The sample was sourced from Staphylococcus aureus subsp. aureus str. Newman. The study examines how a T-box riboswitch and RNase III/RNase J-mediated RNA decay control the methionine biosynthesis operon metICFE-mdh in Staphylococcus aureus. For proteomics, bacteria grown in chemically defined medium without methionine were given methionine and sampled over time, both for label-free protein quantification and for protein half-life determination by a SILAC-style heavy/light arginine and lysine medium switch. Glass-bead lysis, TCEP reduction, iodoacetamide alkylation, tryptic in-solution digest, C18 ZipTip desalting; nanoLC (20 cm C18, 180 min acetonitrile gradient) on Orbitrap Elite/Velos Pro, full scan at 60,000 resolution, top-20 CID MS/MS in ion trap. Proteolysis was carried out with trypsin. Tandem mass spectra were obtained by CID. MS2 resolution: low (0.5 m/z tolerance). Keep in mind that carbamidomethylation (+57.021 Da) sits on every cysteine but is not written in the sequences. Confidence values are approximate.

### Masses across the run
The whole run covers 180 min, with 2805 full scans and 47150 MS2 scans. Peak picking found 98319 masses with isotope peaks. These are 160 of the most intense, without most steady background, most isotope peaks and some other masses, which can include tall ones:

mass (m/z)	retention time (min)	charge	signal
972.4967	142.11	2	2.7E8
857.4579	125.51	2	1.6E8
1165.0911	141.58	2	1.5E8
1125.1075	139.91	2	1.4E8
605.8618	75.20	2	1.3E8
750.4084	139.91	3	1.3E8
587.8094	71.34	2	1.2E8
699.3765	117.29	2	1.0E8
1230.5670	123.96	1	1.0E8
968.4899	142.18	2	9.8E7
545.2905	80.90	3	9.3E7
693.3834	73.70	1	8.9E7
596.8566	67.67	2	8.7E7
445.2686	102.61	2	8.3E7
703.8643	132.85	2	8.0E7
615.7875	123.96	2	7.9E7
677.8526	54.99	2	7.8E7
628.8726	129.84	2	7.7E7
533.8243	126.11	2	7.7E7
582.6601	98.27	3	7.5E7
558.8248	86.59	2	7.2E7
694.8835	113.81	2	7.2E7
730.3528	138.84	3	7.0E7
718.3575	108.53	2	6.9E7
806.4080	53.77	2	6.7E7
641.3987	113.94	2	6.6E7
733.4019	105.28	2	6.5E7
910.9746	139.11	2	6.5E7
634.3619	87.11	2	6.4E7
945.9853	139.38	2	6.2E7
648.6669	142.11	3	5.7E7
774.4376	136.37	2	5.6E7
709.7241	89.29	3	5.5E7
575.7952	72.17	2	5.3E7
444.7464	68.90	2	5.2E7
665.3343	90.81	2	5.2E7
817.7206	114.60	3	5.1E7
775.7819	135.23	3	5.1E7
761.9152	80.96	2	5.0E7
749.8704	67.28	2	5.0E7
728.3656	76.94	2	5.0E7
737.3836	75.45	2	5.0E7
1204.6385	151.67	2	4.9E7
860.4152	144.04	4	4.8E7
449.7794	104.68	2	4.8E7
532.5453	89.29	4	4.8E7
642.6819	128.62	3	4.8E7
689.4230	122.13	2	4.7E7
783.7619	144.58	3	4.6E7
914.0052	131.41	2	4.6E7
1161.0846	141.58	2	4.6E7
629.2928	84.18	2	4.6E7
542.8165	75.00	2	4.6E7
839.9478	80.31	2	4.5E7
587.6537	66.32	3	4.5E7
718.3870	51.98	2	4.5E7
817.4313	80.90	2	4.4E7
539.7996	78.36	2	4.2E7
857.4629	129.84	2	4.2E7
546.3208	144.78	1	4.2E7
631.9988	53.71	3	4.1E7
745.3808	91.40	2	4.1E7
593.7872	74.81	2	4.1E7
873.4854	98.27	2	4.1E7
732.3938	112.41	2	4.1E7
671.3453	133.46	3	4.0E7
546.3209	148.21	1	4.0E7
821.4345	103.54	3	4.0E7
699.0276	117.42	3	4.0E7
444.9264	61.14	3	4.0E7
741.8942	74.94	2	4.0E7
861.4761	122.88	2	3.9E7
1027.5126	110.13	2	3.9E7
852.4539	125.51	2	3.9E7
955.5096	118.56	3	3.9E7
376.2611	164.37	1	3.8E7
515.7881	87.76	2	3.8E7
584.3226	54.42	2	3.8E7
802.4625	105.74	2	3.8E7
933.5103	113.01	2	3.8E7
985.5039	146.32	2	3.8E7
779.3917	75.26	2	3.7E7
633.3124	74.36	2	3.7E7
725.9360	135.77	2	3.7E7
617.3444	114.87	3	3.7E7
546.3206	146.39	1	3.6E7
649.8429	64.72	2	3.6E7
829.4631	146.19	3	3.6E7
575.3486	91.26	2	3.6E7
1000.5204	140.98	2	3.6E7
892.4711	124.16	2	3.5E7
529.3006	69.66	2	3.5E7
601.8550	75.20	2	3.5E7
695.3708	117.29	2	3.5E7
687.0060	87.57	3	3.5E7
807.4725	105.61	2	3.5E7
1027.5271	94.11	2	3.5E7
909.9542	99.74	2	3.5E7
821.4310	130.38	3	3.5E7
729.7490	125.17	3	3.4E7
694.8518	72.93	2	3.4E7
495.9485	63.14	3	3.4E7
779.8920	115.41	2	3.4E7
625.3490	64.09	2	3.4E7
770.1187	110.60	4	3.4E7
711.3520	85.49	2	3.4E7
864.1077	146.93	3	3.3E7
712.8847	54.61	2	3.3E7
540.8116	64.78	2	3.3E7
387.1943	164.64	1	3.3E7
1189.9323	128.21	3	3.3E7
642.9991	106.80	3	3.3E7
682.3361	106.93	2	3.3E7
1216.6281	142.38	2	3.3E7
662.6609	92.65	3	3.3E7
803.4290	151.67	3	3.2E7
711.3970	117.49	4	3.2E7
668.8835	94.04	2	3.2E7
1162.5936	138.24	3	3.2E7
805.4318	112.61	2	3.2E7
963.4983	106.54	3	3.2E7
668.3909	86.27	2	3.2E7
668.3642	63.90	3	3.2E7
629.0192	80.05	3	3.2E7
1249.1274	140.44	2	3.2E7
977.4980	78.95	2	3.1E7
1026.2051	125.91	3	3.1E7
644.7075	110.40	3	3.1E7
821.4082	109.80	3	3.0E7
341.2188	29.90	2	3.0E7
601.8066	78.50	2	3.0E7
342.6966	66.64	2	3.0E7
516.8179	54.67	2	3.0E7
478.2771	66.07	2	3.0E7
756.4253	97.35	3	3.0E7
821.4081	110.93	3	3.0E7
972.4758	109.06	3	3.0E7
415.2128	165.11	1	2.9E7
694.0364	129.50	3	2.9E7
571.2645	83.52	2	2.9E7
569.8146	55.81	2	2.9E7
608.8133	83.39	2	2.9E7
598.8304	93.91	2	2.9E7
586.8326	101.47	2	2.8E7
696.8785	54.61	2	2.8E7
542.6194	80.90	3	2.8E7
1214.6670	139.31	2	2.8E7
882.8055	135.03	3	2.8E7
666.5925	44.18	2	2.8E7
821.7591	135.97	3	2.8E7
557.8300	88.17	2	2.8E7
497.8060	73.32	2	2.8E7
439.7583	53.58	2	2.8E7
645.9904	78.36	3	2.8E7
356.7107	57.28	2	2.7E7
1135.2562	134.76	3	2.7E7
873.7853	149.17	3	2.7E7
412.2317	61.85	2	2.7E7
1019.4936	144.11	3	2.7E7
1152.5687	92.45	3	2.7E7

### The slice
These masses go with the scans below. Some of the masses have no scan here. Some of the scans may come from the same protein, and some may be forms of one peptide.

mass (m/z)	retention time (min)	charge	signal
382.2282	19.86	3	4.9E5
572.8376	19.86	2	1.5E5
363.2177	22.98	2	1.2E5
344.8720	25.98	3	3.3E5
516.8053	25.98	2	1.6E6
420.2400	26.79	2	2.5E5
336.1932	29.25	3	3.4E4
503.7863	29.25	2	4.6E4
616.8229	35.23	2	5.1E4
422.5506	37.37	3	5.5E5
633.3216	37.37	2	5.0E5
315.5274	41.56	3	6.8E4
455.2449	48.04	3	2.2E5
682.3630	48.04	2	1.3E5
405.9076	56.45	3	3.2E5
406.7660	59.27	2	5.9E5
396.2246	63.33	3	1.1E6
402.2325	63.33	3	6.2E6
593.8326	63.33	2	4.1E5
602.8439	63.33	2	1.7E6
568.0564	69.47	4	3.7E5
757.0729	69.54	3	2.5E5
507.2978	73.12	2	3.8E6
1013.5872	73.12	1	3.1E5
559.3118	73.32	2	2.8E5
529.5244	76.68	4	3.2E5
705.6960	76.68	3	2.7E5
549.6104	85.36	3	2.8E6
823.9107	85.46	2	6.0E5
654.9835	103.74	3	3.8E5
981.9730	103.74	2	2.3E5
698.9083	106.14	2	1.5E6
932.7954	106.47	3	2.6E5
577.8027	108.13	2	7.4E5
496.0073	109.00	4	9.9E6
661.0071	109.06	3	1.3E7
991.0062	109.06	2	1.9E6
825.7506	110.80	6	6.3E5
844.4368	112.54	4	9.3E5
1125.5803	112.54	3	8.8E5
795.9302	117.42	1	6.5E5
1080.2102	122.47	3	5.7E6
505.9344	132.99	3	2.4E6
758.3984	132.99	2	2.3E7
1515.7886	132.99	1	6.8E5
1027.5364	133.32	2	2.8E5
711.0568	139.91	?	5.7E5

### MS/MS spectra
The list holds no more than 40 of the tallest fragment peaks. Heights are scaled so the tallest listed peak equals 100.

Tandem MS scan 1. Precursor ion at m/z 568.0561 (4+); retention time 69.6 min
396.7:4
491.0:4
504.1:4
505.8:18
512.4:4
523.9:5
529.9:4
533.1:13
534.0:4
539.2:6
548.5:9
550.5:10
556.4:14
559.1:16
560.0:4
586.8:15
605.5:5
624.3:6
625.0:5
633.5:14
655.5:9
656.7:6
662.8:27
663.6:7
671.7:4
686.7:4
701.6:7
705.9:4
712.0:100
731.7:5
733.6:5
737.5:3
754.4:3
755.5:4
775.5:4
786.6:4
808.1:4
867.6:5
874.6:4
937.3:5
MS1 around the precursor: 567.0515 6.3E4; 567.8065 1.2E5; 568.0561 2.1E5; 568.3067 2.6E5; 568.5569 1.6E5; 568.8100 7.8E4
Peak identities: 556.4 -> y4 | 655.5 -> y5 +V | 633.5 -> y11++ | 701.6 -> y12++ +K[Label:13C(6)15N(2)] | 505.8 -> y13+++ +L | 586.8 -> y15+++ +NE | 937.3 -> y16++ +D | 662.8 -> y17+++ +I | 712.0 -> y18+++ +F | 512.4 -> b4 | 755.5 -> b6 +NE | 808.1 -> b14++ | 775.5 -> y6-NH3 | 737.5 -> b6-H2O | 533.1 -> y9++ or b14-H2O+++
Matches:
- K[Label:13C(6)15N(2)]FIDNELK[Label:13C(6)15N(2)]EASVSHVEIER[Label:13C(6)15N(4)] 0.99

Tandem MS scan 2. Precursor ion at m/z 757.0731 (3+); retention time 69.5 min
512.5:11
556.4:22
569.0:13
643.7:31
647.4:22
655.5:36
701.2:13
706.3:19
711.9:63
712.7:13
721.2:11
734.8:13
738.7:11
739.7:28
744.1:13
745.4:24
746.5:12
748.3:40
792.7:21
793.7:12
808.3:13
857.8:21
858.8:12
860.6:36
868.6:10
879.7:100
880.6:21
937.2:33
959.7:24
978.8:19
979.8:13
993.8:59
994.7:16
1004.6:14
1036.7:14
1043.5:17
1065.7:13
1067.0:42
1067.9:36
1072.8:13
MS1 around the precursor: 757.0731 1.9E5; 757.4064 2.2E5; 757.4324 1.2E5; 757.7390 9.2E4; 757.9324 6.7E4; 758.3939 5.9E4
The same neutral mass as scan 1, at another charge and at about the same time. Shared peaks include scan 1's b4, b14++, y4, y5, y16++ and y18+++.
Peak identities: 556.4 -> y4 | 655.5 -> y5 +V | 792.7 -> y6 +H | 1065.7 -> y9 +SVS | 569.0 -> y10++ +A | 937.2 -> y16++ | 993.8 -> y17++ +I | 1067.0 -> y18++ +F | 711.9 -> y18+++ | 512.5 -> b4 | 868.6 -> b7 +NEL | 1004.6 -> b8 +K[Label:13C(6)15N(2)] | 739.7 -> b13++ | 808.3 -> b14++ +H | 857.8 -> b15++ +V | 1043.5 -> b18++ +EIE | 879.7 -> y7 or y15++ | 978.8 -> y8 or b17++ | 793.7 -> y6 isotope
Matches:
- K[Label:13C(6)15N(2)]FIDNELK[Label:13C(6)15N(2)]EASVSHVEIER[Label:13C(6)15N(4)] 0.99

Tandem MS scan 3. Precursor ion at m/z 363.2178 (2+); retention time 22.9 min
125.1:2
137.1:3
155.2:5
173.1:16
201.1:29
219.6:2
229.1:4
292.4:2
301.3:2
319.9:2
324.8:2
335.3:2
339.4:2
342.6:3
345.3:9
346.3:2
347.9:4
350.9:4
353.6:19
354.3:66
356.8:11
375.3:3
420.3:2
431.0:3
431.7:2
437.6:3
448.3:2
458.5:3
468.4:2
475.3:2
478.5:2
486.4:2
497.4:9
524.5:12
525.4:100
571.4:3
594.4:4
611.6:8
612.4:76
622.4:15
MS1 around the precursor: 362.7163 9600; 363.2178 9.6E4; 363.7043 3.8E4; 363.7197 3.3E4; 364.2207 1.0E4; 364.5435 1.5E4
Peak identities: 155.2 -> y1 +K[Label:13C(6)15N(2)] | 339.4 -> y3 +AI | 525.4 -> y5 +GE | 612.4 -> y6 +S | 201.1 -> b2 +LS | 571.4 -> b6 | 137.1 -> y1-H2O | 594.4 -> y6-H2O | 173.1 -> a2 | 354.3 -> prec-H2O++
Matches:
- LSGEAIK[Label:13C(6)15N(2)] 0.99

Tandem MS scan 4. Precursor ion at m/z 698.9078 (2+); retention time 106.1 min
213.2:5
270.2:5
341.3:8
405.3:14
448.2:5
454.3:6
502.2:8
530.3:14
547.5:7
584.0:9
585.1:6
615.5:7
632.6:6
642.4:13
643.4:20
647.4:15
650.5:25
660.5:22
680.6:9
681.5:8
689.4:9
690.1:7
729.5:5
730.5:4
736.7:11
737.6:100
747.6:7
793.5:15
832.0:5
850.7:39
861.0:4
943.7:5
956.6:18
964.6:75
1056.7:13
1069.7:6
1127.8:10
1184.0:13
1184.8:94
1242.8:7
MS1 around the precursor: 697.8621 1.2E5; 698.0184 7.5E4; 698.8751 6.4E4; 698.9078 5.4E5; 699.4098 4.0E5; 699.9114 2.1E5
Peak identities: 341.3 -> y2 +WK[Label:13C(6)15N(2)] | 454.3 -> y3 +L | 650.5 -> y5 +PV | 737.6 -> y6 +S | 850.7 -> y7 +I | 964.6 -> y8 +N | 1127.8 -> y9 +Y | 1184.8 -> y10 +G | 213.2 -> b2 +LV | 270.2 -> b3 +G | 547.5 -> b5 +YN | 660.5 -> b6 +I | 747.6 -> b7 +S | 943.7 -> b9 +PV | 1056.7 -> b10 +L | 1242.8 -> b11 +W | 584.0 -> y10-H2O++ | 530.3 -> b5-NH3 | 643.4 -> b6-NH3 | 729.5 -> b7-H2O | 405.3 -> a4 | 642.4 -> y11++ or b6-H2O | 690.1 -> prec-H2O++
Matches:
- LVGYNISPVLWK[Label:13C(6)15N(2)] 0.99

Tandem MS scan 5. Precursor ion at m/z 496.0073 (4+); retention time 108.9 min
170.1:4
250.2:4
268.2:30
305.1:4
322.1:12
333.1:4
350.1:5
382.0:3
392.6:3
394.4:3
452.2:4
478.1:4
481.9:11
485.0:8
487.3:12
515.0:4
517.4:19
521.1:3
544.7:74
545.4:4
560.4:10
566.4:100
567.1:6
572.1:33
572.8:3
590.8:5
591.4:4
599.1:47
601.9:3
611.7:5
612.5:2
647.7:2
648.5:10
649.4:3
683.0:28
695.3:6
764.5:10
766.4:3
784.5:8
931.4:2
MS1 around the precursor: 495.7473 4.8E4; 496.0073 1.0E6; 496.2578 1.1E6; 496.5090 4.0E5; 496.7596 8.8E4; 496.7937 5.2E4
Peak identities: 268.2 -> y2 +LK[Label:13C(6)15N(2)] | 481.9 -> y8++ | 517.4 -> y9++ +A | 590.8 -> y10++ +F | 394.4 -> y10+++ | 648.5 -> y11++ +D | 478.1 -> y12+++ +K[Label:13C(6)15N(2)] | 599.1 -> y15+++ +YAE | 350.1 -> b2 +WY | 572.1 -> b14+++ | 250.2 -> y2-H2O | 784.5 -> b6-NH3 | 931.4 -> b7-NH3 | 322.1 -> a2 | 544.7 -> y14+++ or b9-H2O++
Matches:
- WYAEK[Label:13C(6)15N(2)]DFASLLHEDLK[Label:13C(6)15N(2)] 0.99

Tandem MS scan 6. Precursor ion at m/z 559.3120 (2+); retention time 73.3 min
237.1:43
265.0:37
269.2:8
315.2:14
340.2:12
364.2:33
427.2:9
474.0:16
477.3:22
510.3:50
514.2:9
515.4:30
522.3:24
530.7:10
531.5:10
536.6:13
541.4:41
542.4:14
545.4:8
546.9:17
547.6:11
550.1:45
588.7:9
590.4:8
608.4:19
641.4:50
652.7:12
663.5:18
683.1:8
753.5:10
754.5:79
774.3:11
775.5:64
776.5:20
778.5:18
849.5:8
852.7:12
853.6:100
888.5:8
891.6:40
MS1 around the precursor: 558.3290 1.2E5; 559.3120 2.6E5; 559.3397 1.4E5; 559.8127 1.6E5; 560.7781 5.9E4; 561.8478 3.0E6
Peak identities: 269.2 -> y2 +NK[Label:13C(6)15N(2)] | 340.2 -> y3 +A | 510.3 -> y5 +GI | 641.4 -> y6 +M | 754.5 -> y7 +I | 853.6 -> y8 +V | 427.2 -> y8++ | 364.2 -> b3 +TYV | 477.3 -> b4 +I | 608.4 -> b5 +M | 778.5 -> b7 +GI | 849.5 -> b8 +A | 590.4 -> b5-H2O | 237.1 -> a2 | 550.1 -> prec-H2O++
Matches:
- TYVIMGIANK[Label:13C(6)15N(2)] 0.99

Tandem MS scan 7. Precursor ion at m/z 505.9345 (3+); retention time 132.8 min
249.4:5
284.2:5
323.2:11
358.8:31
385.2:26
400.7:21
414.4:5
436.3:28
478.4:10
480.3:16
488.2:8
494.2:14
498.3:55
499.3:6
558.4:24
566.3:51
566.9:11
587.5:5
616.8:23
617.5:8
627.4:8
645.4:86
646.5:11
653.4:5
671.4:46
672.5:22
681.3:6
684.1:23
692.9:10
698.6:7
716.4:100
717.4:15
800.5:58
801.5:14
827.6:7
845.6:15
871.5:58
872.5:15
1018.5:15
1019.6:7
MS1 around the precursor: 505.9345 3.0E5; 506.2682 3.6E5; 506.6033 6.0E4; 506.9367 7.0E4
Peak identities: 284.2 -> y2 +EK[Label:13C(6)15N(2)] | 385.2 -> y3 +T | 498.3 -> y4 +L | 645.4 -> y5 +F | 323.2 -> y5++ | 716.4 -> y6 +A | 358.8 -> y6++ | 845.6 -> y7 +E | 692.9 -> y12++ | 558.4 -> b5 | 671.4 -> b6 +L | 800.5 -> b7 +E | 400.7 -> b7++ | 871.5 -> b8 +A | 436.3 -> b8++ | 1018.5 -> b9 +F | 566.3 -> b10++ +L | 616.8 -> b11++ +T | 681.3 -> b12++ +E | 627.4 -> y5-H2O | 414.4 -> y7-H2O++ | 684.1 -> y12-H2O++ | 653.4 -> b6-H2O | 499.3 -> y4 isotope | 646.5 -> y5 isotope | 672.5 -> b6 isotope | 717.4 -> y6 isotope | 801.5 -> b7 isotope | 872.5 -> b8 isotope | 1019.6 -> b9 isotope
Matches:
- MPISELEAFLTEK[Label:13C(6)15N(2)] 0.99

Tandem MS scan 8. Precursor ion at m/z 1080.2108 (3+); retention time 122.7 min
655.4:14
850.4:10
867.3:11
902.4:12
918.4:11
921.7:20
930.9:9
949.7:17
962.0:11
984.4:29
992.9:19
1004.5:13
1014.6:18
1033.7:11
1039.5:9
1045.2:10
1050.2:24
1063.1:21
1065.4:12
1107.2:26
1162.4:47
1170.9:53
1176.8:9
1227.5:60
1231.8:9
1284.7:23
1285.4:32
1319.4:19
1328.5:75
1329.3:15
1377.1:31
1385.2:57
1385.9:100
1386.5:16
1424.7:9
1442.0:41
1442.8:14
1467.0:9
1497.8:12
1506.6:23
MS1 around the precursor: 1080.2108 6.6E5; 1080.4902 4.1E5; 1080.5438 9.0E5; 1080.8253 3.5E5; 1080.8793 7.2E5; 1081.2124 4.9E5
Peak identities: 949.7 -> y8 | 867.3 -> y15++ | 902.4 -> y16++ +A | 984.4 -> y17++ +Y | 1170.9 -> y20++ +QNM | 1227.5 -> y21++ +I | 1284.7 -> y22++ +D | 1328.5 -> y23++ +S | 1385.2 -> y24++ +N | 1442.0 -> y25++ +I | 1506.6 -> b13 or y26++
Matches:
- LNEINSDIQNMYAENQGLLETDK[Label:13C(6)15N(2)]TIIDK[Label:13C(6)15N(2)] 0.65
- INEINSDIQNMYAENQGLLETDK[Label:13C(6)15N(2)]TIIDK[Label:13C(6)15N(2)] 0.25
I/L variants: identical fragment masses.

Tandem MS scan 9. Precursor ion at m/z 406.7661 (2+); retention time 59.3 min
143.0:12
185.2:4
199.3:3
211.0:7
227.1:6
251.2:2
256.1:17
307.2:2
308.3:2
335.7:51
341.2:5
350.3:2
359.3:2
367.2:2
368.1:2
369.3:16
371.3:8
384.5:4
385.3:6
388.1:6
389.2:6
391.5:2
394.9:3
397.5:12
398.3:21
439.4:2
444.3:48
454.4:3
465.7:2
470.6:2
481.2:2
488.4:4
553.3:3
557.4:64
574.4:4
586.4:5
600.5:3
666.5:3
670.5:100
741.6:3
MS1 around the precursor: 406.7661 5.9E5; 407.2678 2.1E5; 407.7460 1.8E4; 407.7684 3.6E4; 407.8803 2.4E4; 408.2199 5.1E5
Peak identities: 444.3 -> y4 | 557.4 -> y5 +L | 670.5 -> y6 +I | 335.7 -> y6++ | 741.6 -> y7 +A | 371.3 -> y7++ | 143.0 -> b2 +AA | 256.1 -> b3 +I | 369.3 -> b4 +L | 666.5 -> b7 +PLS | 397.5 -> prec-H2O++
Matches:
- AAILPLSK 0.99

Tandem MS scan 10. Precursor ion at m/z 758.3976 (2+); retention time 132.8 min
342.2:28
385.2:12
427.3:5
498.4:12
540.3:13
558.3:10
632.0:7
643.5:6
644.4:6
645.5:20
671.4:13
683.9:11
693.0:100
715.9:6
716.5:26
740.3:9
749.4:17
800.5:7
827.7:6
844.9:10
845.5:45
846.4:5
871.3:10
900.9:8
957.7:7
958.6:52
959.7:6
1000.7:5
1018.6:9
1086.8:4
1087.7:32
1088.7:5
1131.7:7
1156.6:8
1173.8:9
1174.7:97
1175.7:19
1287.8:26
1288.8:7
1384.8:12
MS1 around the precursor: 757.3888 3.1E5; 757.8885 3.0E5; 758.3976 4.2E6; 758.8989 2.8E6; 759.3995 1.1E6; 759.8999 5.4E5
Same neutral mass as scan 7, at another charge and at about the same time. Recurring here: that scan's b7, b9, y3, y4, y5, y6, y7 and y12++.
Peak identities: 385.2 -> y3 +TEK[Label:13C(6)15N(2)] | 498.4 -> y4 +L | 645.5 -> y5 +F | 716.5 -> y6 +A | 845.5 -> y7 +E | 958.6 -> y8 +L | 1087.7 -> y9 +E | 1174.7 -> y10 +S | 1287.8 -> y11 +I | 644.4 -> y11++ | 1384.8 -> y12 +P | 693.0 -> y12++ | 342.2 -> b3 +MPI | 558.3 -> b5 +SE | 671.4 -> b6 +L | 800.5 -> b7 +E | 1018.6 -> b9 +AF | 1131.7 -> b10 +L | 1156.6 -> y10-H2O | 540.3 -> b5-H2O | 643.5 -> a6 | 749.4 -> prec-H2O++ | 846.4 -> y7 isotope | 959.7 -> y8 isotope | 1088.7 -> y9 isotope | 1175.7 -> y10 isotope | 1288.8 -> y11 isotope
Matches:
- MPISELEAFLTEK[Label:13C(6)15N(2)] 0.99

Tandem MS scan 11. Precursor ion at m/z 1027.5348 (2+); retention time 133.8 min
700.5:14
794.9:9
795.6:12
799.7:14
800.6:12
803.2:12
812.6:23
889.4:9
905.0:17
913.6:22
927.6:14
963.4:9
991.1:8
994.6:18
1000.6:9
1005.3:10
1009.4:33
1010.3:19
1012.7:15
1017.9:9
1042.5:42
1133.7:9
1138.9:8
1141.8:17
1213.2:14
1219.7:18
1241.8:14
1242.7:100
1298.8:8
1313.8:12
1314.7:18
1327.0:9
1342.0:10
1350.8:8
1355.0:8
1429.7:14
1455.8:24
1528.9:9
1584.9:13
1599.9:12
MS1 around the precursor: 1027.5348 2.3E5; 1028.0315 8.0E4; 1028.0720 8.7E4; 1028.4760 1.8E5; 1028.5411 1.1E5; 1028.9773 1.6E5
Peak identities: 700.5 -> y6 | 799.7 -> y7 +V | 927.6 -> y8 +Q | 1042.5 -> y9 +D | 1141.8 -> y10 +V | 1242.7 -> y11 +T | 1342.0 -> y12 +V | 1455.8 -> y13 +N | 1584.9 -> y14 +E | 812.6 -> b7 | 913.6 -> b8 +T | 1012.7 -> b9 +V | 795.6 -> b7-NH3 | 994.6 -> b9-H2O
Matches:
- IDQIENVTVDQVAEMITK[Label:13C(6)15N(2)] 0.99

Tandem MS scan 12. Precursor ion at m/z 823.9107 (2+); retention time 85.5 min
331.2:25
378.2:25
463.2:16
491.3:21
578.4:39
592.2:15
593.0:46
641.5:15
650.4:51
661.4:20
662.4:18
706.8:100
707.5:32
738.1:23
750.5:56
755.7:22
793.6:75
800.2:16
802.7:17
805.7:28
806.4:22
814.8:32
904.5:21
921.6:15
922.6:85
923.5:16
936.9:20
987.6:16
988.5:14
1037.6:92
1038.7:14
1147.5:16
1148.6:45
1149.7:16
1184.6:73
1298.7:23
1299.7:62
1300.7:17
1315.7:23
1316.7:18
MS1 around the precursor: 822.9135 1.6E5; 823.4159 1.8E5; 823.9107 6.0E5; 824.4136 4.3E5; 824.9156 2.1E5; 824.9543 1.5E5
Peak identities: 378.2 -> y3 +GK[Label:13C(6)15N(2)]R[Label:13C(6)15N(4)] | 491.3 -> y4 +I | 578.4 -> y5 +S | 793.6 -> y7 +SQ | 922.6 -> y8 +E | 1037.6 -> y9 +D | 1184.6 -> y10 +F | 593.0 -> y10++ | 1299.7 -> y11 +D | 650.4 -> y11++ | 706.8 -> y12++ +I | 750.5 -> y13++ +S | 463.2 -> b4 | 904.5 -> y8-H2O | 641.5 -> y11-H2O++ | 1298.7 -> a12 | 814.8 -> prec-H2O++ | 923.5 -> y8 isotope | 1038.7 -> y9 isotope | 1300.7 -> y11 isotope
Matches:
- FSIDFDESQSIGK[Label:13C(6)15N(2)]R[Label:13C(6)15N(4)] 0.99

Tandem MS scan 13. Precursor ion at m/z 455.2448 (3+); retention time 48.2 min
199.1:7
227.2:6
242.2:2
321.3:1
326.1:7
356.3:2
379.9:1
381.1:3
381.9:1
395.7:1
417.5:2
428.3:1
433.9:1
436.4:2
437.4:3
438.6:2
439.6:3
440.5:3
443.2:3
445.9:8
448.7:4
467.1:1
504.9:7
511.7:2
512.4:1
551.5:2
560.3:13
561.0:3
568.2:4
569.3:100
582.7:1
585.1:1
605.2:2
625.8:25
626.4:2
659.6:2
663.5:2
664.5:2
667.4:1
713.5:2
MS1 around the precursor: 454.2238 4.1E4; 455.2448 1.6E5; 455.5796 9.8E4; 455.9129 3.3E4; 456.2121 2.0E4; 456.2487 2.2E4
Peak identities: 504.9 -> y8++ | 569.3 -> y9++ +E | 625.8 -> y10++ +L | 227.2 -> b2 +IL | 560.3 -> y9-H2O++ | 199.1 -> a2
Matches:
- ILELEDSK[Label:13C(6)15N(2)]ENR[Label:13C(6)15N(4)] 0.99

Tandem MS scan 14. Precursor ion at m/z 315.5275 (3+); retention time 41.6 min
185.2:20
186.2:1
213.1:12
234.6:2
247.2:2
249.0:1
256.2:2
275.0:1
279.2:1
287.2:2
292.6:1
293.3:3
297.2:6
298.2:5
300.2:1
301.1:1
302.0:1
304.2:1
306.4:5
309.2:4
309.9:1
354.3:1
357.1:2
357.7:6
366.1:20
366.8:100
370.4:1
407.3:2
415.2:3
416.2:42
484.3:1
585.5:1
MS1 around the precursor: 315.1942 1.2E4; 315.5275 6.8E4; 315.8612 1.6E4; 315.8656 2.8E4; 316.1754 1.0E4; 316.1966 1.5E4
Peak identities: 293.3 -> y4++ | 366.8 -> y5++ +F | 416.2 -> y6++ +V | 213.1 -> b2 +LV | 357.7 -> y5-H2O++ | 185.2 -> a2
Matches:
- LVFTYR[Label:13C(6)15N(4)]K[Label:13C(6)15N(2)] 0.95

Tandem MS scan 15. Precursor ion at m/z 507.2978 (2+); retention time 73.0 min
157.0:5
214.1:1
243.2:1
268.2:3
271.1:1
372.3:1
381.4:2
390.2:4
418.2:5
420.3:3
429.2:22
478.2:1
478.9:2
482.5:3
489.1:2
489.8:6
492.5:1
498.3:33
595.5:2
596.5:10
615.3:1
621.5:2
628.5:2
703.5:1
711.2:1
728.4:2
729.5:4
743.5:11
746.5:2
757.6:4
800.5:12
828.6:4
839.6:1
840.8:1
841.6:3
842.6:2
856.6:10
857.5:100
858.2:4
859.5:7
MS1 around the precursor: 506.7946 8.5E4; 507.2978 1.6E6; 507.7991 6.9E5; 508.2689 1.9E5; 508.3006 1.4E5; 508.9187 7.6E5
Peak identities: 268.2 -> y2 +LK[Label:13C(6)15N(2)] | 381.4 -> y3 +I | 482.5 -> y4 +T | 596.5 -> y5 +N | 743.5 -> y6 +F | 800.5 -> y7 +G | 857.5 -> y8 +G | 429.2 -> y8++ | 157.0 -> b2 +GV | 418.2 -> b5 +GGF | 746.5 -> b8 +NTI | 859.5 -> b9 +L | 420.3 -> y8-H2O++ | 728.4 -> b8-H2O | 729.5 -> b8-NH3 | 841.6 -> b9-H2O | 390.2 -> a5 | 498.3 -> prec-H2O++
Matches:
- GVGGFNTILK[Label:13C(6)15N(2)] 0.99

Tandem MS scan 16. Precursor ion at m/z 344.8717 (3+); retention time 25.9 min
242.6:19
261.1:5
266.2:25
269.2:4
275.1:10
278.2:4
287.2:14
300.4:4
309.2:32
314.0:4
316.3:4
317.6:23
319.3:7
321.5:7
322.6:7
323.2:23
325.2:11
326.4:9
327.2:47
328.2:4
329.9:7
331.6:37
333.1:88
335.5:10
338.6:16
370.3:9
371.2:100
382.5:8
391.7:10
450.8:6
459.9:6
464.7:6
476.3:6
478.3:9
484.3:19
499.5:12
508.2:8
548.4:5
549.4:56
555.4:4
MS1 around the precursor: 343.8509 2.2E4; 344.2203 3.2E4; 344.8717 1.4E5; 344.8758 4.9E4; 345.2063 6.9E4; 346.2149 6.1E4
Peak identities: 371.2 -> y3 +TDK[Label:13C(6)15N(2)] | 484.3 -> y4 +L | 242.6 -> y4++ | 555.4 -> y5 +A | 278.2 -> y5++ | 335.5 -> y6++ +N | 391.7 -> y7++ +L | 459.9 -> y8++ +K[Label:13C(6)15N(2)] | 478.3 -> b4 | 549.4 -> b5 +A | 275.1 -> b5++ | 331.6 -> b6++ +L | 382.5 -> b7++ +T | 266.2 -> b5-H2O++
Matches:
- NK[Label:13C(6)15N(2)]LNALTDK[Label:13C(6)15N(2)] 0.98

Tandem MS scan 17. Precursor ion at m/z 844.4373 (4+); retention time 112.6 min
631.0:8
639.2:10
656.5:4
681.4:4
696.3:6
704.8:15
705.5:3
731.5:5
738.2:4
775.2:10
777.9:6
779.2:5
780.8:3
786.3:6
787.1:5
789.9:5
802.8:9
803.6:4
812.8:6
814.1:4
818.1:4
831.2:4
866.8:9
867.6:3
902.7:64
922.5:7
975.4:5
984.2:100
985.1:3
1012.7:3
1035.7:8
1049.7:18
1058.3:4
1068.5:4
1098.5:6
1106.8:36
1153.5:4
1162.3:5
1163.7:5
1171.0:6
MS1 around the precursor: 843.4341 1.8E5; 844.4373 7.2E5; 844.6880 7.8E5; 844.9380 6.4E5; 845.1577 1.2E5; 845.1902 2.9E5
Peak identities: 802.8 -> y14++ | 866.8 -> y15++ +E | 902.7 -> y16++ +A | 984.2 -> y17++ +Y | 1049.7 -> y18++ +M | 1106.8 -> y19++ +N | 922.5 -> b8 | 1035.7 -> b9 +I | 1163.7 -> b10 +Q | 639.2 -> b11++ +N | 704.8 -> b12++ +M
Matches:
- K[Label:13C(6)15N(2)]LNEINSDIQNMYAENQGLLETDK[Label:13C(6)15N(2)]TIIDK[Label:13C(6)15N(2)] 0.65
- K[Label:13C(6)15N(2)]INEINSDIQNMYAENQGLLETDK[Label:13C(6)15N(2)]TIIDK[Label:13C(6)15N(2)] 0.25
I/L variants: identical fragment masses.

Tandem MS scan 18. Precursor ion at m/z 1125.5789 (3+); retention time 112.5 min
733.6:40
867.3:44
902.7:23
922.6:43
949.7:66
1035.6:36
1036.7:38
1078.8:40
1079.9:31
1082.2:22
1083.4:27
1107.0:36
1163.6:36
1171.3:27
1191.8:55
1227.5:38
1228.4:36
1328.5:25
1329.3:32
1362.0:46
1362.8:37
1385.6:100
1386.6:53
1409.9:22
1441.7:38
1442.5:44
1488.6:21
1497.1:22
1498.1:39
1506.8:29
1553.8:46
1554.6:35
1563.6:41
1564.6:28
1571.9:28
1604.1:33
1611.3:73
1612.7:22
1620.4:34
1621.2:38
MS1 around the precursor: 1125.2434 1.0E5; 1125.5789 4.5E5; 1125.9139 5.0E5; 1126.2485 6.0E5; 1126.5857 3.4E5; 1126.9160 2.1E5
Peak identities: 733.6 -> y6 | 949.7 -> y8 +TD | 1078.8 -> y9 +E | 1191.8 -> y10 +L | 1362.0 -> y12 +GL | 867.3 -> y15++ +ENQ | 902.7 -> y16++ +A | 1107.0 -> y19++ +NMY | 1227.5 -> y21++ +IQ | 1328.5 -> y23++ +SD | 1385.6 -> y24++ +N | 1441.7 -> y25++ +I | 1563.6 -> y27++ +NE | 922.6 -> b8 | 1035.6 -> b9 +I | 1163.6 -> b10 +Q | 1571.9 -> b13 +NMY | 1497.1 -> b26++ | 1553.8 -> b27++ or b13-H2O | 1079.9 -> y9 isotope | 1362.8 -> y12 isotope
Matches:
- K[Label:13C(6)15N(2)]LNEINSDIQNMYAENQGLLETDK[Label:13C(6)15N(2)]TIIDK[Label:13C(6)15N(2)] 0.70
- K[Label:13C(6)15N(2)]INEINSDIQNMYAENQGLLETDK[Label:13C(6)15N(2)]TIIDK[Label:13C(6)15N(2)] 0.30
I/L variants: identical fragment masses.

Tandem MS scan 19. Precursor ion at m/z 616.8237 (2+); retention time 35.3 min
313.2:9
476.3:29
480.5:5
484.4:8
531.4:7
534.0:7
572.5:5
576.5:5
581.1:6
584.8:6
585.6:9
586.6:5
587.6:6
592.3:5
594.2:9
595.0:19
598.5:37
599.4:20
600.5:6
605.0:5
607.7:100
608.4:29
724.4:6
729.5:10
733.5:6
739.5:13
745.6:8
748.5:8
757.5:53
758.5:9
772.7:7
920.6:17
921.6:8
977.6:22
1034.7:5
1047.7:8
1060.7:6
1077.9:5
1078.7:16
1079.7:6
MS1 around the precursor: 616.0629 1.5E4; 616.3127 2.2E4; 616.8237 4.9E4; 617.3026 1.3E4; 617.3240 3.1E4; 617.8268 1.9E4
Peak identities: 313.2 -> y3 +GTK[Label:13C(6)15N(2)] | 476.3 -> y4 +Y | 484.4 -> y8++ | 534.0 -> y9++ +V | 757.5 -> b6 | 920.6 -> b7 +Y | 977.6 -> b8 +G | 1078.7 -> b9 +T | 739.5 -> b6-H2O | 1060.7 -> b9-H2O | 729.5 -> a6 | 607.7 -> prec-H2O++ | 758.5 -> b6 isotope | 921.6 -> b7 isotope | 1079.7 -> b9 isotope
Matches:
- R[Label:13C(6)15N(4)]VTFNEYGTK[Label:13C(6)15N(2)] 0.99

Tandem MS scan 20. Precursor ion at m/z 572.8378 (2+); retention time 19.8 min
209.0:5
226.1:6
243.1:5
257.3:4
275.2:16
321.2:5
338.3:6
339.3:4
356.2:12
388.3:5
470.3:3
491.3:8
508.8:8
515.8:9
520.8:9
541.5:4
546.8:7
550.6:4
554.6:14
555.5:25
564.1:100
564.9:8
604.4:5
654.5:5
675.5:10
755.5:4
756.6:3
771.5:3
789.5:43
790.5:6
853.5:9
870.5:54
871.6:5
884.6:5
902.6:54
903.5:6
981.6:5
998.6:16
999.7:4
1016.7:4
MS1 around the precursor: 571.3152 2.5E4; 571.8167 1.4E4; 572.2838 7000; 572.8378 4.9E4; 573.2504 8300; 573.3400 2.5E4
Peak identities: 275.2 -> y2 +KK | 491.3 -> y4 +TD | 604.4 -> y5 +L | 675.5 -> y6 +A | 789.5 -> y7 +N | 902.6 -> y8 +L | 515.8 -> y9++ +K | 243.1 -> b2 +NK | 356.2 -> b3 +L | 470.3 -> b4 +N | 541.5 -> b5 +A | 654.5 -> b6 +L | 755.5 -> b7 +T | 870.5 -> b8 +D | 998.6 -> b9 +K | 257.3 -> y2-H2O | 771.5 -> y7-H2O | 884.6 -> y8-H2O | 226.1 -> b2-NH3 | 853.5 -> b8-NH3 | 981.6 -> b9-NH3 | 564.1 -> prec-H2O++ | 790.5 -> y7 isotope | 871.6 -> b8 isotope | 903.5 -> y8 isotope | 999.7 -> b9 isotope
Matches:
- NKLNALTDKK 0.99

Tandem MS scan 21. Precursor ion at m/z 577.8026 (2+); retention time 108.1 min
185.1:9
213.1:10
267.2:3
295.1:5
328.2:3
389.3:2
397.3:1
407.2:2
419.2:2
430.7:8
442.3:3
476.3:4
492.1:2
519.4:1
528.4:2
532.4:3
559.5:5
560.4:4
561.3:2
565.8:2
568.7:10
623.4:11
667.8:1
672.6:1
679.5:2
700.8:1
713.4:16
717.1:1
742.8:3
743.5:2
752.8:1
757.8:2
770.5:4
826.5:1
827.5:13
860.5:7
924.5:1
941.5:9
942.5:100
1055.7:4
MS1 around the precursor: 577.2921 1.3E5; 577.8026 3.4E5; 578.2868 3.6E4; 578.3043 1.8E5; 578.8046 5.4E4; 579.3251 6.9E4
Peak identities: 389.3 -> y3 +SFK[Label:13C(6)15N(2)] | 476.3 -> y4 +S | 623.4 -> y5 +F | 770.5 -> y6 +F | 827.5 -> y7 +G | 942.5 -> y8 +D | 1055.7 -> y9 +I | 213.1 -> b2 +VI | 328.2 -> b3 +D | 532.4 -> b5 +GF | 679.5 -> b6 +F | 924.5 -> y8-H2O | 185.1 -> a2 | 568.7 -> prec-H2O++
Matches:
- VIDGFFSSFK[Label:13C(6)15N(2)] 0.99

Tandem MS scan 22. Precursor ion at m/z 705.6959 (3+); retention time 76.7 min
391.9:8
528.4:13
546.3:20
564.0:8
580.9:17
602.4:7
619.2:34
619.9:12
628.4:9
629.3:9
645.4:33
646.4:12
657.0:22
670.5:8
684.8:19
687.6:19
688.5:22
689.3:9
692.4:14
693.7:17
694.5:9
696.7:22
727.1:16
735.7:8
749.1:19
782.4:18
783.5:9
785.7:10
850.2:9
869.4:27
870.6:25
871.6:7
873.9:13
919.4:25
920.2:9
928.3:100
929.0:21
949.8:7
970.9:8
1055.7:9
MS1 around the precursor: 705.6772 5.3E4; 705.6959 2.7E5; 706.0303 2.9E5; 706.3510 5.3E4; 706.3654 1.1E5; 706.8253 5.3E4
Peak identities: 546.3 -> y4 | 645.4 -> y5 +V | 782.4 -> y6 +H | 391.9 -> y6++ | 869.4 -> y7 +S | 1055.7 -> y9 +SV | 528.4 -> y9++ | 564.0 -> y10++ +A | 692.4 -> y12++ +KE | 749.1 -> y13++ +L | 580.9 -> y15+++ +NE | 928.3 -> y16++ +D | 657.0 -> y17+++ +I | 735.7 -> b13++ | 785.7 -> b14++ +V | 850.2 -> b15++ +E | 970.9 -> b17++ +IE | 602.4 -> b5-NH3 | 619.2 -> y16+++ or b5 | 628.4 -> y11++ or y5-NH3 | 646.4 -> y5 isotope | 783.5 -> y6 isotope
Matches:
- FIDNELKEASVSHVEIER 0.99

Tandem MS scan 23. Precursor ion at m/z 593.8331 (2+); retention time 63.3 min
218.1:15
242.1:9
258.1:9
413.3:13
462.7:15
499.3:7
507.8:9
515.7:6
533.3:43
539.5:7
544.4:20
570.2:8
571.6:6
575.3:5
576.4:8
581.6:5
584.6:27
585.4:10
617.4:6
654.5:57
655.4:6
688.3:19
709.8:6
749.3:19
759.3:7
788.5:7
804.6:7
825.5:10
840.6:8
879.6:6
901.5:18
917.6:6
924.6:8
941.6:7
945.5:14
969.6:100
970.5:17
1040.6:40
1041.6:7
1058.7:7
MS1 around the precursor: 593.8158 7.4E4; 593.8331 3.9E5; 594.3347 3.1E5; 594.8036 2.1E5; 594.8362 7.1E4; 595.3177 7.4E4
Peak identities: 218.1 -> y2 +AK | 533.3 -> y4 +WE | 804.6 -> y6 +RD | 917.6 -> y7 +I | 515.7 -> y8++ +I | 544.4 -> y9++ +G | 539.5 -> b5 | 654.5 -> b6 +D | 840.6 -> b7 +W | 969.6 -> b8 +E | 1040.6 -> b9 +A | 242.1 -> a3 | 941.6 -> a8 | 584.6 -> prec-H2O++ | 655.4 -> b6 isotope | 970.5 -> b8 isotope | 1041.6 -> b9 isotope
Matches:
- VGIIRDWEAK 0.99

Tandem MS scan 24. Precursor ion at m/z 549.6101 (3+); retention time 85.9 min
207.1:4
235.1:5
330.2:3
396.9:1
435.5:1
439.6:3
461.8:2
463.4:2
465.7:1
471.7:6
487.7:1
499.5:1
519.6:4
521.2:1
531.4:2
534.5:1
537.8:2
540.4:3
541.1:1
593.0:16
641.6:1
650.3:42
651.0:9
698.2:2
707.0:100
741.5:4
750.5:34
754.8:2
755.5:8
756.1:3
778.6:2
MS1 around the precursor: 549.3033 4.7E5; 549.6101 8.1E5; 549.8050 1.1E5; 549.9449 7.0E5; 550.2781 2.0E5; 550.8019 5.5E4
Same neutral mass as scan 12, at another charge and at about the same time. Shared peaks include scan 12's y10++, y11++, y12++ and y13++.
Peak identities: 461.8 -> y8++ | 519.6 -> y9++ +D | 593.0 -> y10++ +F | 650.3 -> y11++ +D | 707.0 -> y12++ +I | 750.5 -> y13++ +S | 235.1 -> b2 +FS | 741.5 -> y13-H2O++ | 330.2 -> b3-H2O | 207.1 -> a2
Matches:
- FSIDFDESQSIGK[Label:13C(6)15N(2)]R[Label:13C(6)15N(4)] 0.99

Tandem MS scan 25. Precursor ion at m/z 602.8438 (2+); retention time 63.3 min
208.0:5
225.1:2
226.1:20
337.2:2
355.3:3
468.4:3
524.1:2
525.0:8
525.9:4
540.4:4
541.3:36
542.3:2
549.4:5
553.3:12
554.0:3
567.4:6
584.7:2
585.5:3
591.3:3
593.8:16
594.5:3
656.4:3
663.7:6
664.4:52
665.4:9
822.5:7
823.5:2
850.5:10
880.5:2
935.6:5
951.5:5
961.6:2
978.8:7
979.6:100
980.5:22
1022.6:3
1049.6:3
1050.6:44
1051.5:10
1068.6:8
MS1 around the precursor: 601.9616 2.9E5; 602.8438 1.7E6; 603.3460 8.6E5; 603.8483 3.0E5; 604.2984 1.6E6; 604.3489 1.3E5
Relative to scan 23, this peptide measures about 18.02 Da heavier. Moved by the same mass, divided by the ion's charge: that scan's y7 to 935.6, y8++ to 525.0, y9++ to 553.3.
Peak identities: 226.1 -> y2 +AK[Label:13C(6)15N(2)] | 541.3 -> y4 +WE | 656.4 -> y5 +D | 935.6 -> y7 +IR[Label:13C(6)15N(4)] | 468.4 -> y7++ | 525.0 -> y8++ +I | 553.3 -> y9++ +G | 549.4 -> b5 | 664.4 -> b6 +D | 850.5 -> b7 +W | 979.6 -> b8 +E | 1050.6 -> b9 +A | 337.2 -> y3-H2O | 961.6 -> b8-H2O | 1022.6 -> a9 | 593.8 -> prec-H2O++ | 542.3 -> y4 isotope | 665.4 -> b6 isotope | 980.5 -> b8 isotope | 1051.5 -> b9 isotope
Matches:
- VGIIR[Label:13C(6)15N(4)]DWEAK[Label:13C(6)15N(2)] 0.99

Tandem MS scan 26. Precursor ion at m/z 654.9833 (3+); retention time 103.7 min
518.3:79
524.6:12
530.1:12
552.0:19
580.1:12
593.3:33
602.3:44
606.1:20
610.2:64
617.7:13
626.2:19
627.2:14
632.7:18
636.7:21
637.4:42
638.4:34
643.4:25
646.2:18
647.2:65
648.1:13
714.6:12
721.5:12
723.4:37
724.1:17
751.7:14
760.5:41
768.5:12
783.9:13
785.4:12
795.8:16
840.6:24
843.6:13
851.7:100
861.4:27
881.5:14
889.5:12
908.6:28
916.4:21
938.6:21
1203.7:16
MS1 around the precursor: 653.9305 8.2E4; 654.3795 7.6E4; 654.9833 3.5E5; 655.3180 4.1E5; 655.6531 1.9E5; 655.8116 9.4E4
Peak identities: 518.3 -> y4 | 647.2 -> y5 +E | 760.5 -> y6 +I | 861.4 -> y7 +T | 524.6 -> y8++ +W | 606.1 -> y9++ +Y | 783.9 -> y12++ +PEE | 851.7 -> y13++ +K[Label:13C(6)15N(2)] | 916.4 -> b7 | 552.0 -> b8++ +W | 1203.7 -> b9 +T | 602.3 -> b9++ | 723.4 -> b11++ +IE | 593.3 -> b9-H2O++ | 714.6 -> b11-H2O++ | 648.1 -> y5 isotope
Matches:
- NFK[Label:13C(6)15N(2)]PEEYWTIEGEFR[Label:13C(6)15N(4)] 0.99

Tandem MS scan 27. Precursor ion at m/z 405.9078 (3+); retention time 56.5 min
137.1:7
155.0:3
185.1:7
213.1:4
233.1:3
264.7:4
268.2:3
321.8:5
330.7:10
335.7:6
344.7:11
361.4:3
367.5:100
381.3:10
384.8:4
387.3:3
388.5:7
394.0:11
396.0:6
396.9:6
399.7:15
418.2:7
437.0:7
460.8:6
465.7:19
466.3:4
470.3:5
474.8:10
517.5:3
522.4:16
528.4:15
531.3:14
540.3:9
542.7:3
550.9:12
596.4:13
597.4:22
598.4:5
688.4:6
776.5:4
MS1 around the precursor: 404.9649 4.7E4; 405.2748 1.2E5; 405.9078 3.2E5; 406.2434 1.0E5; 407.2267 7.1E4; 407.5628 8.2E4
Peak identities: 381.3 -> y3 +ILK[Label:13C(6)15N(2)] | 528.4 -> y4 +F | 264.7 -> y4++ | 550.9 -> y9++ | 367.5 -> y9+++ | 688.4 -> b6 | 344.7 -> b6++ | 418.2 -> b7++ +F | 474.8 -> b8++ +I | 531.3 -> b9++ +L | 137.1 -> y1-H2O | 776.5 -> y6-H2O | 465.7 -> y7++ or b8-H2O++ | 522.4 -> y8++ or b9-H2O++
Matches:
- DGIK[Label:13C(6)15N(2)]EHFILK[Label:13C(6)15N(2)] 0.99

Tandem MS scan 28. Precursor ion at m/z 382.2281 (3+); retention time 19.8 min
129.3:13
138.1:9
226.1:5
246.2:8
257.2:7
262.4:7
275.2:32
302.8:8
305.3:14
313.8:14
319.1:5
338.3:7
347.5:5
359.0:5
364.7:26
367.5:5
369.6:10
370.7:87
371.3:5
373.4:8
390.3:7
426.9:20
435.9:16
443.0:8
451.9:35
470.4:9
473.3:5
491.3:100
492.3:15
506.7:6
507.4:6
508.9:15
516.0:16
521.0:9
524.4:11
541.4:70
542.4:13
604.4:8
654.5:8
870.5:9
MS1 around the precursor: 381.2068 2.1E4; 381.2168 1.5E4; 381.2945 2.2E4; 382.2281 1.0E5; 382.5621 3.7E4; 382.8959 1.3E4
The same neutral mass as scan 20, at another charge and at about the same time. Recurring here: scan 20's b4, b5, b6, b8, y2, y4, y5 and y9++.
Peak identities: 275.2 -> y2 +KK | 138.1 -> y2++ | 390.3 -> y3 +D | 491.3 -> y4 +T | 246.2 -> y4++ | 604.4 -> y5 +L | 302.8 -> y5++ | 451.9 -> y8++ +LNA | 516.0 -> y9++ +K | 470.4 -> b4 | 541.4 -> b5 +A | 654.5 -> b6 +L | 870.5 -> b8 +TD | 435.9 -> b8++ | 257.2 -> y2-H2O | 473.3 -> y4-H2O | 443.0 -> y8-H2O++ | 524.4 -> b5-NH3 | 369.6 -> b7-H2O++ | 426.9 -> b8-H2O++ | 492.3 -> y4 isotope | 542.4 -> b5 isotope
Matches:
- NKLNALTDKK 0.99

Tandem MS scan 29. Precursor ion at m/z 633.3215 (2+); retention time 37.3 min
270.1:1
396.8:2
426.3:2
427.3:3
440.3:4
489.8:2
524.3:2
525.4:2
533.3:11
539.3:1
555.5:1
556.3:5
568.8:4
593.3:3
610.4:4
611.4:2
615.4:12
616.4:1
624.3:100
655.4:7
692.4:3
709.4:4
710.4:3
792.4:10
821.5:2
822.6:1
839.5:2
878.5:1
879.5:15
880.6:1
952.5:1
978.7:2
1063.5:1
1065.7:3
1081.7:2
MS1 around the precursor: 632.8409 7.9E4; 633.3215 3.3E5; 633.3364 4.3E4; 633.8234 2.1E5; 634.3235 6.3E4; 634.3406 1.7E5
Relative to scan 2, this peptide measures about 1003.57 Da lighter. Shared peaks include that scan's y4, y5, y6, y9 and y10++.
Peak identities: 427.3 -> y3 +IER[Label:13C(6)15N(4)] | 556.3 -> y4 +E | 655.4 -> y5 +V | 792.4 -> y6 +H | 396.8 -> y6++ | 879.5 -> y7 +S | 440.3 -> y7++ | 489.8 -> y8++ +V | 1065.7 -> y9 +S | 533.3 -> y9++ | 568.8 -> y10++ +A | 710.4 -> b7 | 839.5 -> b8 +E | 952.5 -> b9 +I | 593.3 -> b6-H2O | 692.4 -> b7-H2O | 821.5 -> b8-H2O | 1063.5 -> b10-H2O | 624.3 -> prec-H2O++ | 822.6 -> b8-H2O isotope | 880.6 -> y7 isotope
Matches:
- EASVSHVEIER[Label:13C(6)15N(4)] 0.99

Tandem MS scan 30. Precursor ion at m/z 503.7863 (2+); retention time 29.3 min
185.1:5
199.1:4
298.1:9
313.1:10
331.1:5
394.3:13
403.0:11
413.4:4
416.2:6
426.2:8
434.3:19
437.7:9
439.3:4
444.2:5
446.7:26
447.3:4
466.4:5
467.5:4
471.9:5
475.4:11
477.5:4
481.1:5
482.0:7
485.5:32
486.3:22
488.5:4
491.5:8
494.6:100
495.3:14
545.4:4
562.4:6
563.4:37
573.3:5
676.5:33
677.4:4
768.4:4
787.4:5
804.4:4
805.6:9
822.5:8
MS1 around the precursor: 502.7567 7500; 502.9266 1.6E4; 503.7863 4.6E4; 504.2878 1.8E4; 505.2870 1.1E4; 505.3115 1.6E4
Peak identities: 298.1 -> y2 +LR[Label:13C(6)15N(4)] | 434.3 -> y3 +K[Label:13C(6)15N(2)] | 563.4 -> y4 +E | 676.5 -> y5 +I | 805.6 -> y6 +E | 446.7 -> y7++ +S | 475.4 -> y8++ +G | 331.1 -> b4 | 444.2 -> b5 +I | 573.3 -> b6 +E | 822.5 -> b8 +K[Label:13C(6)15N(2)]L | 545.4 -> y4-H2O | 787.4 -> y6-H2O | 394.3 -> y6-H2O++ | 313.1 -> b4-H2O | 426.2 -> b5-H2O | 804.4 -> b8-H2O | 494.6 -> prec-H2O++ | 677.4 -> y5 isotope
Matches:
- GGSEIEK[Label:13C(6)15N(2)]LR[Label:13C(6)15N(4)] 0.99

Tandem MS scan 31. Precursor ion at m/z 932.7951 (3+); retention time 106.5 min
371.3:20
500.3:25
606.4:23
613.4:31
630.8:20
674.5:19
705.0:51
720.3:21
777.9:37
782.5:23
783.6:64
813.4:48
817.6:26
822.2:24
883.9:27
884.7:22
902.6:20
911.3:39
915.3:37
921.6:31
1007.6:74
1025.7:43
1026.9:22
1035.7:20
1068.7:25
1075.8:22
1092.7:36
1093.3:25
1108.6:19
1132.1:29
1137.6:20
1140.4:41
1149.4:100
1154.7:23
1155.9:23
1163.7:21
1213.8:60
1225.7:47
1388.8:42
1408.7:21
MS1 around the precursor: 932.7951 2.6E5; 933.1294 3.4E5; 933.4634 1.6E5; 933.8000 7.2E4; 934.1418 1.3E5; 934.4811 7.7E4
Peak identities: 371.3 -> y3 +TDK[Label:13C(6)15N(2)] | 500.3 -> y4 +E | 613.4 -> y5 +L | 783.6 -> y7 +GL | 1025.7 -> y9 +NQ | 1154.7 -> y10 +E | 1225.7 -> y11 +A | 1388.8 -> y12 +Y | 817.6 -> y14++ +NM | 606.4 -> b5 | 1035.7 -> b9 | 1163.7 -> b10 +Q | 1408.7 -> b12 +NM | 705.0 -> b12++ | 822.2 -> b14++ +YA | 1007.6 -> b17++ +ENQ | 1092.7 -> b19++ +GL | 1149.4 -> b20++ +L | 1213.8 -> b21++ +E | 1137.6 -> y10-NH3
Matches:
- K[Label:13C(6)15N(2)]LNEINSDIQNMYAENQGLLETDK[Label:13C(6)15N(2)] 0.70
- K[Label:13C(6)15N(2)]INEINSDIQNMYAENQGLLETDK[Label:13C(6)15N(2)] 0.30
I/L variants: identical fragment masses.

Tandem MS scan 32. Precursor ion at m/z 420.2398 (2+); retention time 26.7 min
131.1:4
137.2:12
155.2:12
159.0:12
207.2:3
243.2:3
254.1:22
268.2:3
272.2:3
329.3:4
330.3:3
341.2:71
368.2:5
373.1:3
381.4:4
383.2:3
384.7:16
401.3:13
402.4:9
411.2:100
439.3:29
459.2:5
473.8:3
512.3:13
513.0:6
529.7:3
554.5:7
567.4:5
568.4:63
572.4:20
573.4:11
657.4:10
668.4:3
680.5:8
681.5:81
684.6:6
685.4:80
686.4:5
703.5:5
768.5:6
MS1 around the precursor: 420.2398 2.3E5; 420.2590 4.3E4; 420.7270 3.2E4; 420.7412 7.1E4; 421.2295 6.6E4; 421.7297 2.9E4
Peak identities: 155.2 -> y1 +K[Label:13C(6)15N(2)] | 368.2 -> y3 +NV | 439.3 -> y4 +A | 568.4 -> y5 +E | 681.5 -> y6 +L | 341.2 -> y6++ | 768.5 -> y7 +S | 384.7 -> y7++ | 159.0 -> b2 +AS | 272.2 -> b3 +L | 401.3 -> b4 +E | 685.4 -> b7 +ANV | 137.2 -> y1-H2O | 383.2 -> b4-H2O | 668.4 -> b7-NH3 | 131.1 -> a2 | 657.4 -> a7 | 254.1 -> b3-H2O or y2 | 411.2 -> prec-H2O++ | 686.4 -> b7 isotope
Matches:
- ASLEANVK[Label:13C(6)15N(2)] 0.99

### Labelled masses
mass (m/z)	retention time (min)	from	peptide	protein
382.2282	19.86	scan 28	NKLNALTDKK	rpsC
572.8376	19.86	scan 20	NKLNALTDKK	rpsC
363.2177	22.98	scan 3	LSGEAIK[Label:13C(6)15N(2)]	glyQS
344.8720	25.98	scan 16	NK[Label:13C(6)15N(2)]LNALTDK[Label:13C(6)15N(2)]	rpsC
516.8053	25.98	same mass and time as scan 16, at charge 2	NK[Label:13C(6)15N(2)]LNALTDK[Label:13C(6)15N(2)]	rpsC
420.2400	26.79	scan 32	ASLEANVK[Label:13C(6)15N(2)]	Enoyl-[acyl-carrier-protein] reductase [NADPH] (A0A0H3K7V7)
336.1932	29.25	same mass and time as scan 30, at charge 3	GGSEIEK[Label:13C(6)15N(2)]LR[Label:13C(6)15N(4)]	rpsC
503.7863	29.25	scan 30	GGSEIEK[Label:13C(6)15N(2)]LR[Label:13C(6)15N(4)]	rpsC
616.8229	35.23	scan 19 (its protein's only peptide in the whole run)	R[Label:13C(6)15N(4)]VTFNEYGTK[Label:13C(6)15N(2)]	Uncharacterized protein (A0A0H3KG93) (rests on one peptide)
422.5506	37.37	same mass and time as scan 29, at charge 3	EASVSHVEIER[Label:13C(6)15N(4)]	rpsC
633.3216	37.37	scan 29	EASVSHVEIER[Label:13C(6)15N(4)]	rpsC
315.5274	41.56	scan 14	LVFTYR[Label:13C(6)15N(4)]K[Label:13C(6)15N(2)]	Enoyl-[acyl-carrier-protein] reductase [NADPH] (A0A0H3K7V7)
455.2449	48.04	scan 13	ILELEDSK[Label:13C(6)15N(2)]ENR[Label:13C(6)15N(4)]	topA
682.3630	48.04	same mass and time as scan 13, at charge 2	ILELEDSK[Label:13C(6)15N(2)]ENR[Label:13C(6)15N(4)]	topA
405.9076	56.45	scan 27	DGIK[Label:13C(6)15N(2)]EHFILK[Label:13C(6)15N(2)]	Uncharacterized protein (A0A0H3KIY0)
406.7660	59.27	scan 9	AAILPLSK	glyQS
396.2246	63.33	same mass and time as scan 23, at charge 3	VGIIRDWEAK	rpsC
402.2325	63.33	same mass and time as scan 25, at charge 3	VGIIR[Label:13C(6)15N(4)]DWEAK[Label:13C(6)15N(2)]	rpsC
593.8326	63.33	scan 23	VGIIRDWEAK	rpsC
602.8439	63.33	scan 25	VGIIR[Label:13C(6)15N(4)]DWEAK[Label:13C(6)15N(2)]	rpsC
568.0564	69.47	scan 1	K[Label:13C(6)15N(2)]FIDNELK[Label:13C(6)15N(2)]EASVSHVEIER[Label:13C(6)15N(4)]	rpsC
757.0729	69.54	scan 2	K[Label:13C(6)15N(2)]FIDNELK[Label:13C(6)15N(2)]EASVSHVEIER[Label:13C(6)15N(4)]	rpsC
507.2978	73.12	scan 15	GVGGFNTILK[Label:13C(6)15N(2)]	Enoyl-[acyl-carrier-protein] reductase [NADPH] (A0A0H3K7V7)
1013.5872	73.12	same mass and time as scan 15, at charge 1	GVGGFNTILK[Label:13C(6)15N(2)]	Enoyl-[acyl-carrier-protein] reductase [NADPH] (A0A0H3K7V7)
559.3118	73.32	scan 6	TYVIMGIANK[Label:13C(6)15N(2)]	Enoyl-[acyl-carrier-protein] reductase [NADPH] (A0A0H3K7V7)
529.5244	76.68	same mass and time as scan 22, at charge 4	FIDNELKEASVSHVEIER	rpsC
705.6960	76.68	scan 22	FIDNELKEASVSHVEIER	rpsC
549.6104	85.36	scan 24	FSIDFDESQSIGK[Label:13C(6)15N(2)]R[Label:13C(6)15N(4)]	glyQS
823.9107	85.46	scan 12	FSIDFDESQSIGK[Label:13C(6)15N(2)]R[Label:13C(6)15N(4)]	glyQS
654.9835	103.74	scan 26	NFK[Label:13C(6)15N(2)]PEEYWTIEGEFR[Label:13C(6)15N(4)]	topA
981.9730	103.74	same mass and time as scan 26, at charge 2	NFK[Label:13C(6)15N(2)]PEEYWTIEGEFR[Label:13C(6)15N(4)]	topA
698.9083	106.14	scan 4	LVGYNISPVLWK[Label:13C(6)15N(2)]	topA
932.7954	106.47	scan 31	K[Label:13C(6)15N(2)]LNEINSDIQNMYAENQGLLETDK[Label:13C(6)15N(2)] (I or L uncertain)	Uncharacterized protein (A0A0H3KIY0)
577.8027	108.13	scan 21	VIDGFFSSFK[Label:13C(6)15N(2)]	topA
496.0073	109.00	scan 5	WYAEK[Label:13C(6)15N(2)]DFASLLHEDLK[Label:13C(6)15N(2)]	rpsC
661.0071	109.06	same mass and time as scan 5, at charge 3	WYAEK[Label:13C(6)15N(2)]DFASLLHEDLK[Label:13C(6)15N(2)]	rpsC
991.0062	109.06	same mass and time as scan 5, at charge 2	WYAEK[Label:13C(6)15N(2)]DFASLLHEDLK[Label:13C(6)15N(2)]	rpsC
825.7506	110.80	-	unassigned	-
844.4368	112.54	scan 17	K[Label:13C(6)15N(2)]LNEINSDIQNMYAENQGLLETDK[Label:13C(6)15N(2)]TIIDK[Label:13C(6)15N(2)] (I or L uncertain)	Uncharacterized protein (A0A0H3KIY0)
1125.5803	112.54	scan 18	K[Label:13C(6)15N(2)]LNEINSDIQNMYAENQGLLETDK[Label:13C(6)15N(2)]TIIDK[Label:13C(6)15N(2)] (I or L uncertain)	Uncharacterized protein (A0A0H3KIY0)
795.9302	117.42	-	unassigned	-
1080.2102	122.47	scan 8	LNEINSDIQNMYAENQGLLETDK[Label:13C(6)15N(2)]TIIDK[Label:13C(6)15N(2)] (I or L uncertain)	Uncharacterized protein (A0A0H3KIY0)
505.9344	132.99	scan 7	MPISELEAFLTEK[Label:13C(6)15N(2)]	glyQS
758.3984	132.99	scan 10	MPISELEAFLTEK[Label:13C(6)15N(2)]	glyQS
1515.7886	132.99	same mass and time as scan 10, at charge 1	MPISELEAFLTEK[Label:13C(6)15N(2)]	glyQS
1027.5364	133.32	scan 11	IDQIENVTVDQVAEMITK[Label:13C(6)15N(2)]	aroD
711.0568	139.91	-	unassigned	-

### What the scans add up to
- Scans 1, 2, 5, 16, 20, 22, 23, 25, 28, 29 and 30: 8 peptides of Small ribosomal subunit protein uS3 (rpsC, A6QJ86). These scans cover residues 12-37, 40-58 and 79-97 of its 217 residues.
- Scans 3, 7, 9, 10, 12 and 24: 4 peptides of Glycine--tRNA ligase (glyQS, A6QHA8). These scans cover residues 373-380, 382-388, 397-410 and 448-460 of its 463 residues.
- Scans 4, 13, 21 and 26: 4 peptides of DNA topoisomerase 1 (topA, Q06AK7). These scans cover residues 97-107, 145-156, 184-198 and 544-553 of its 689 residues.
- Scans 6, 14, 15 and 32: 4 peptides of Enoyl-[acyl-carrier-protein] reductase [NADPH] (NWMN_0881, A0A0H3K7V7). These scans cover residues 8-17, 35-41, 165-172 and 200-209 of its 256 residues.
- Scans 8, 17, 18, 27 and 31: 4 peptides of Uncharacterized protein (NWMN_2444, A0A0H3KIY0). These scans cover residues 13-22 and 30-58 of its 85 residues.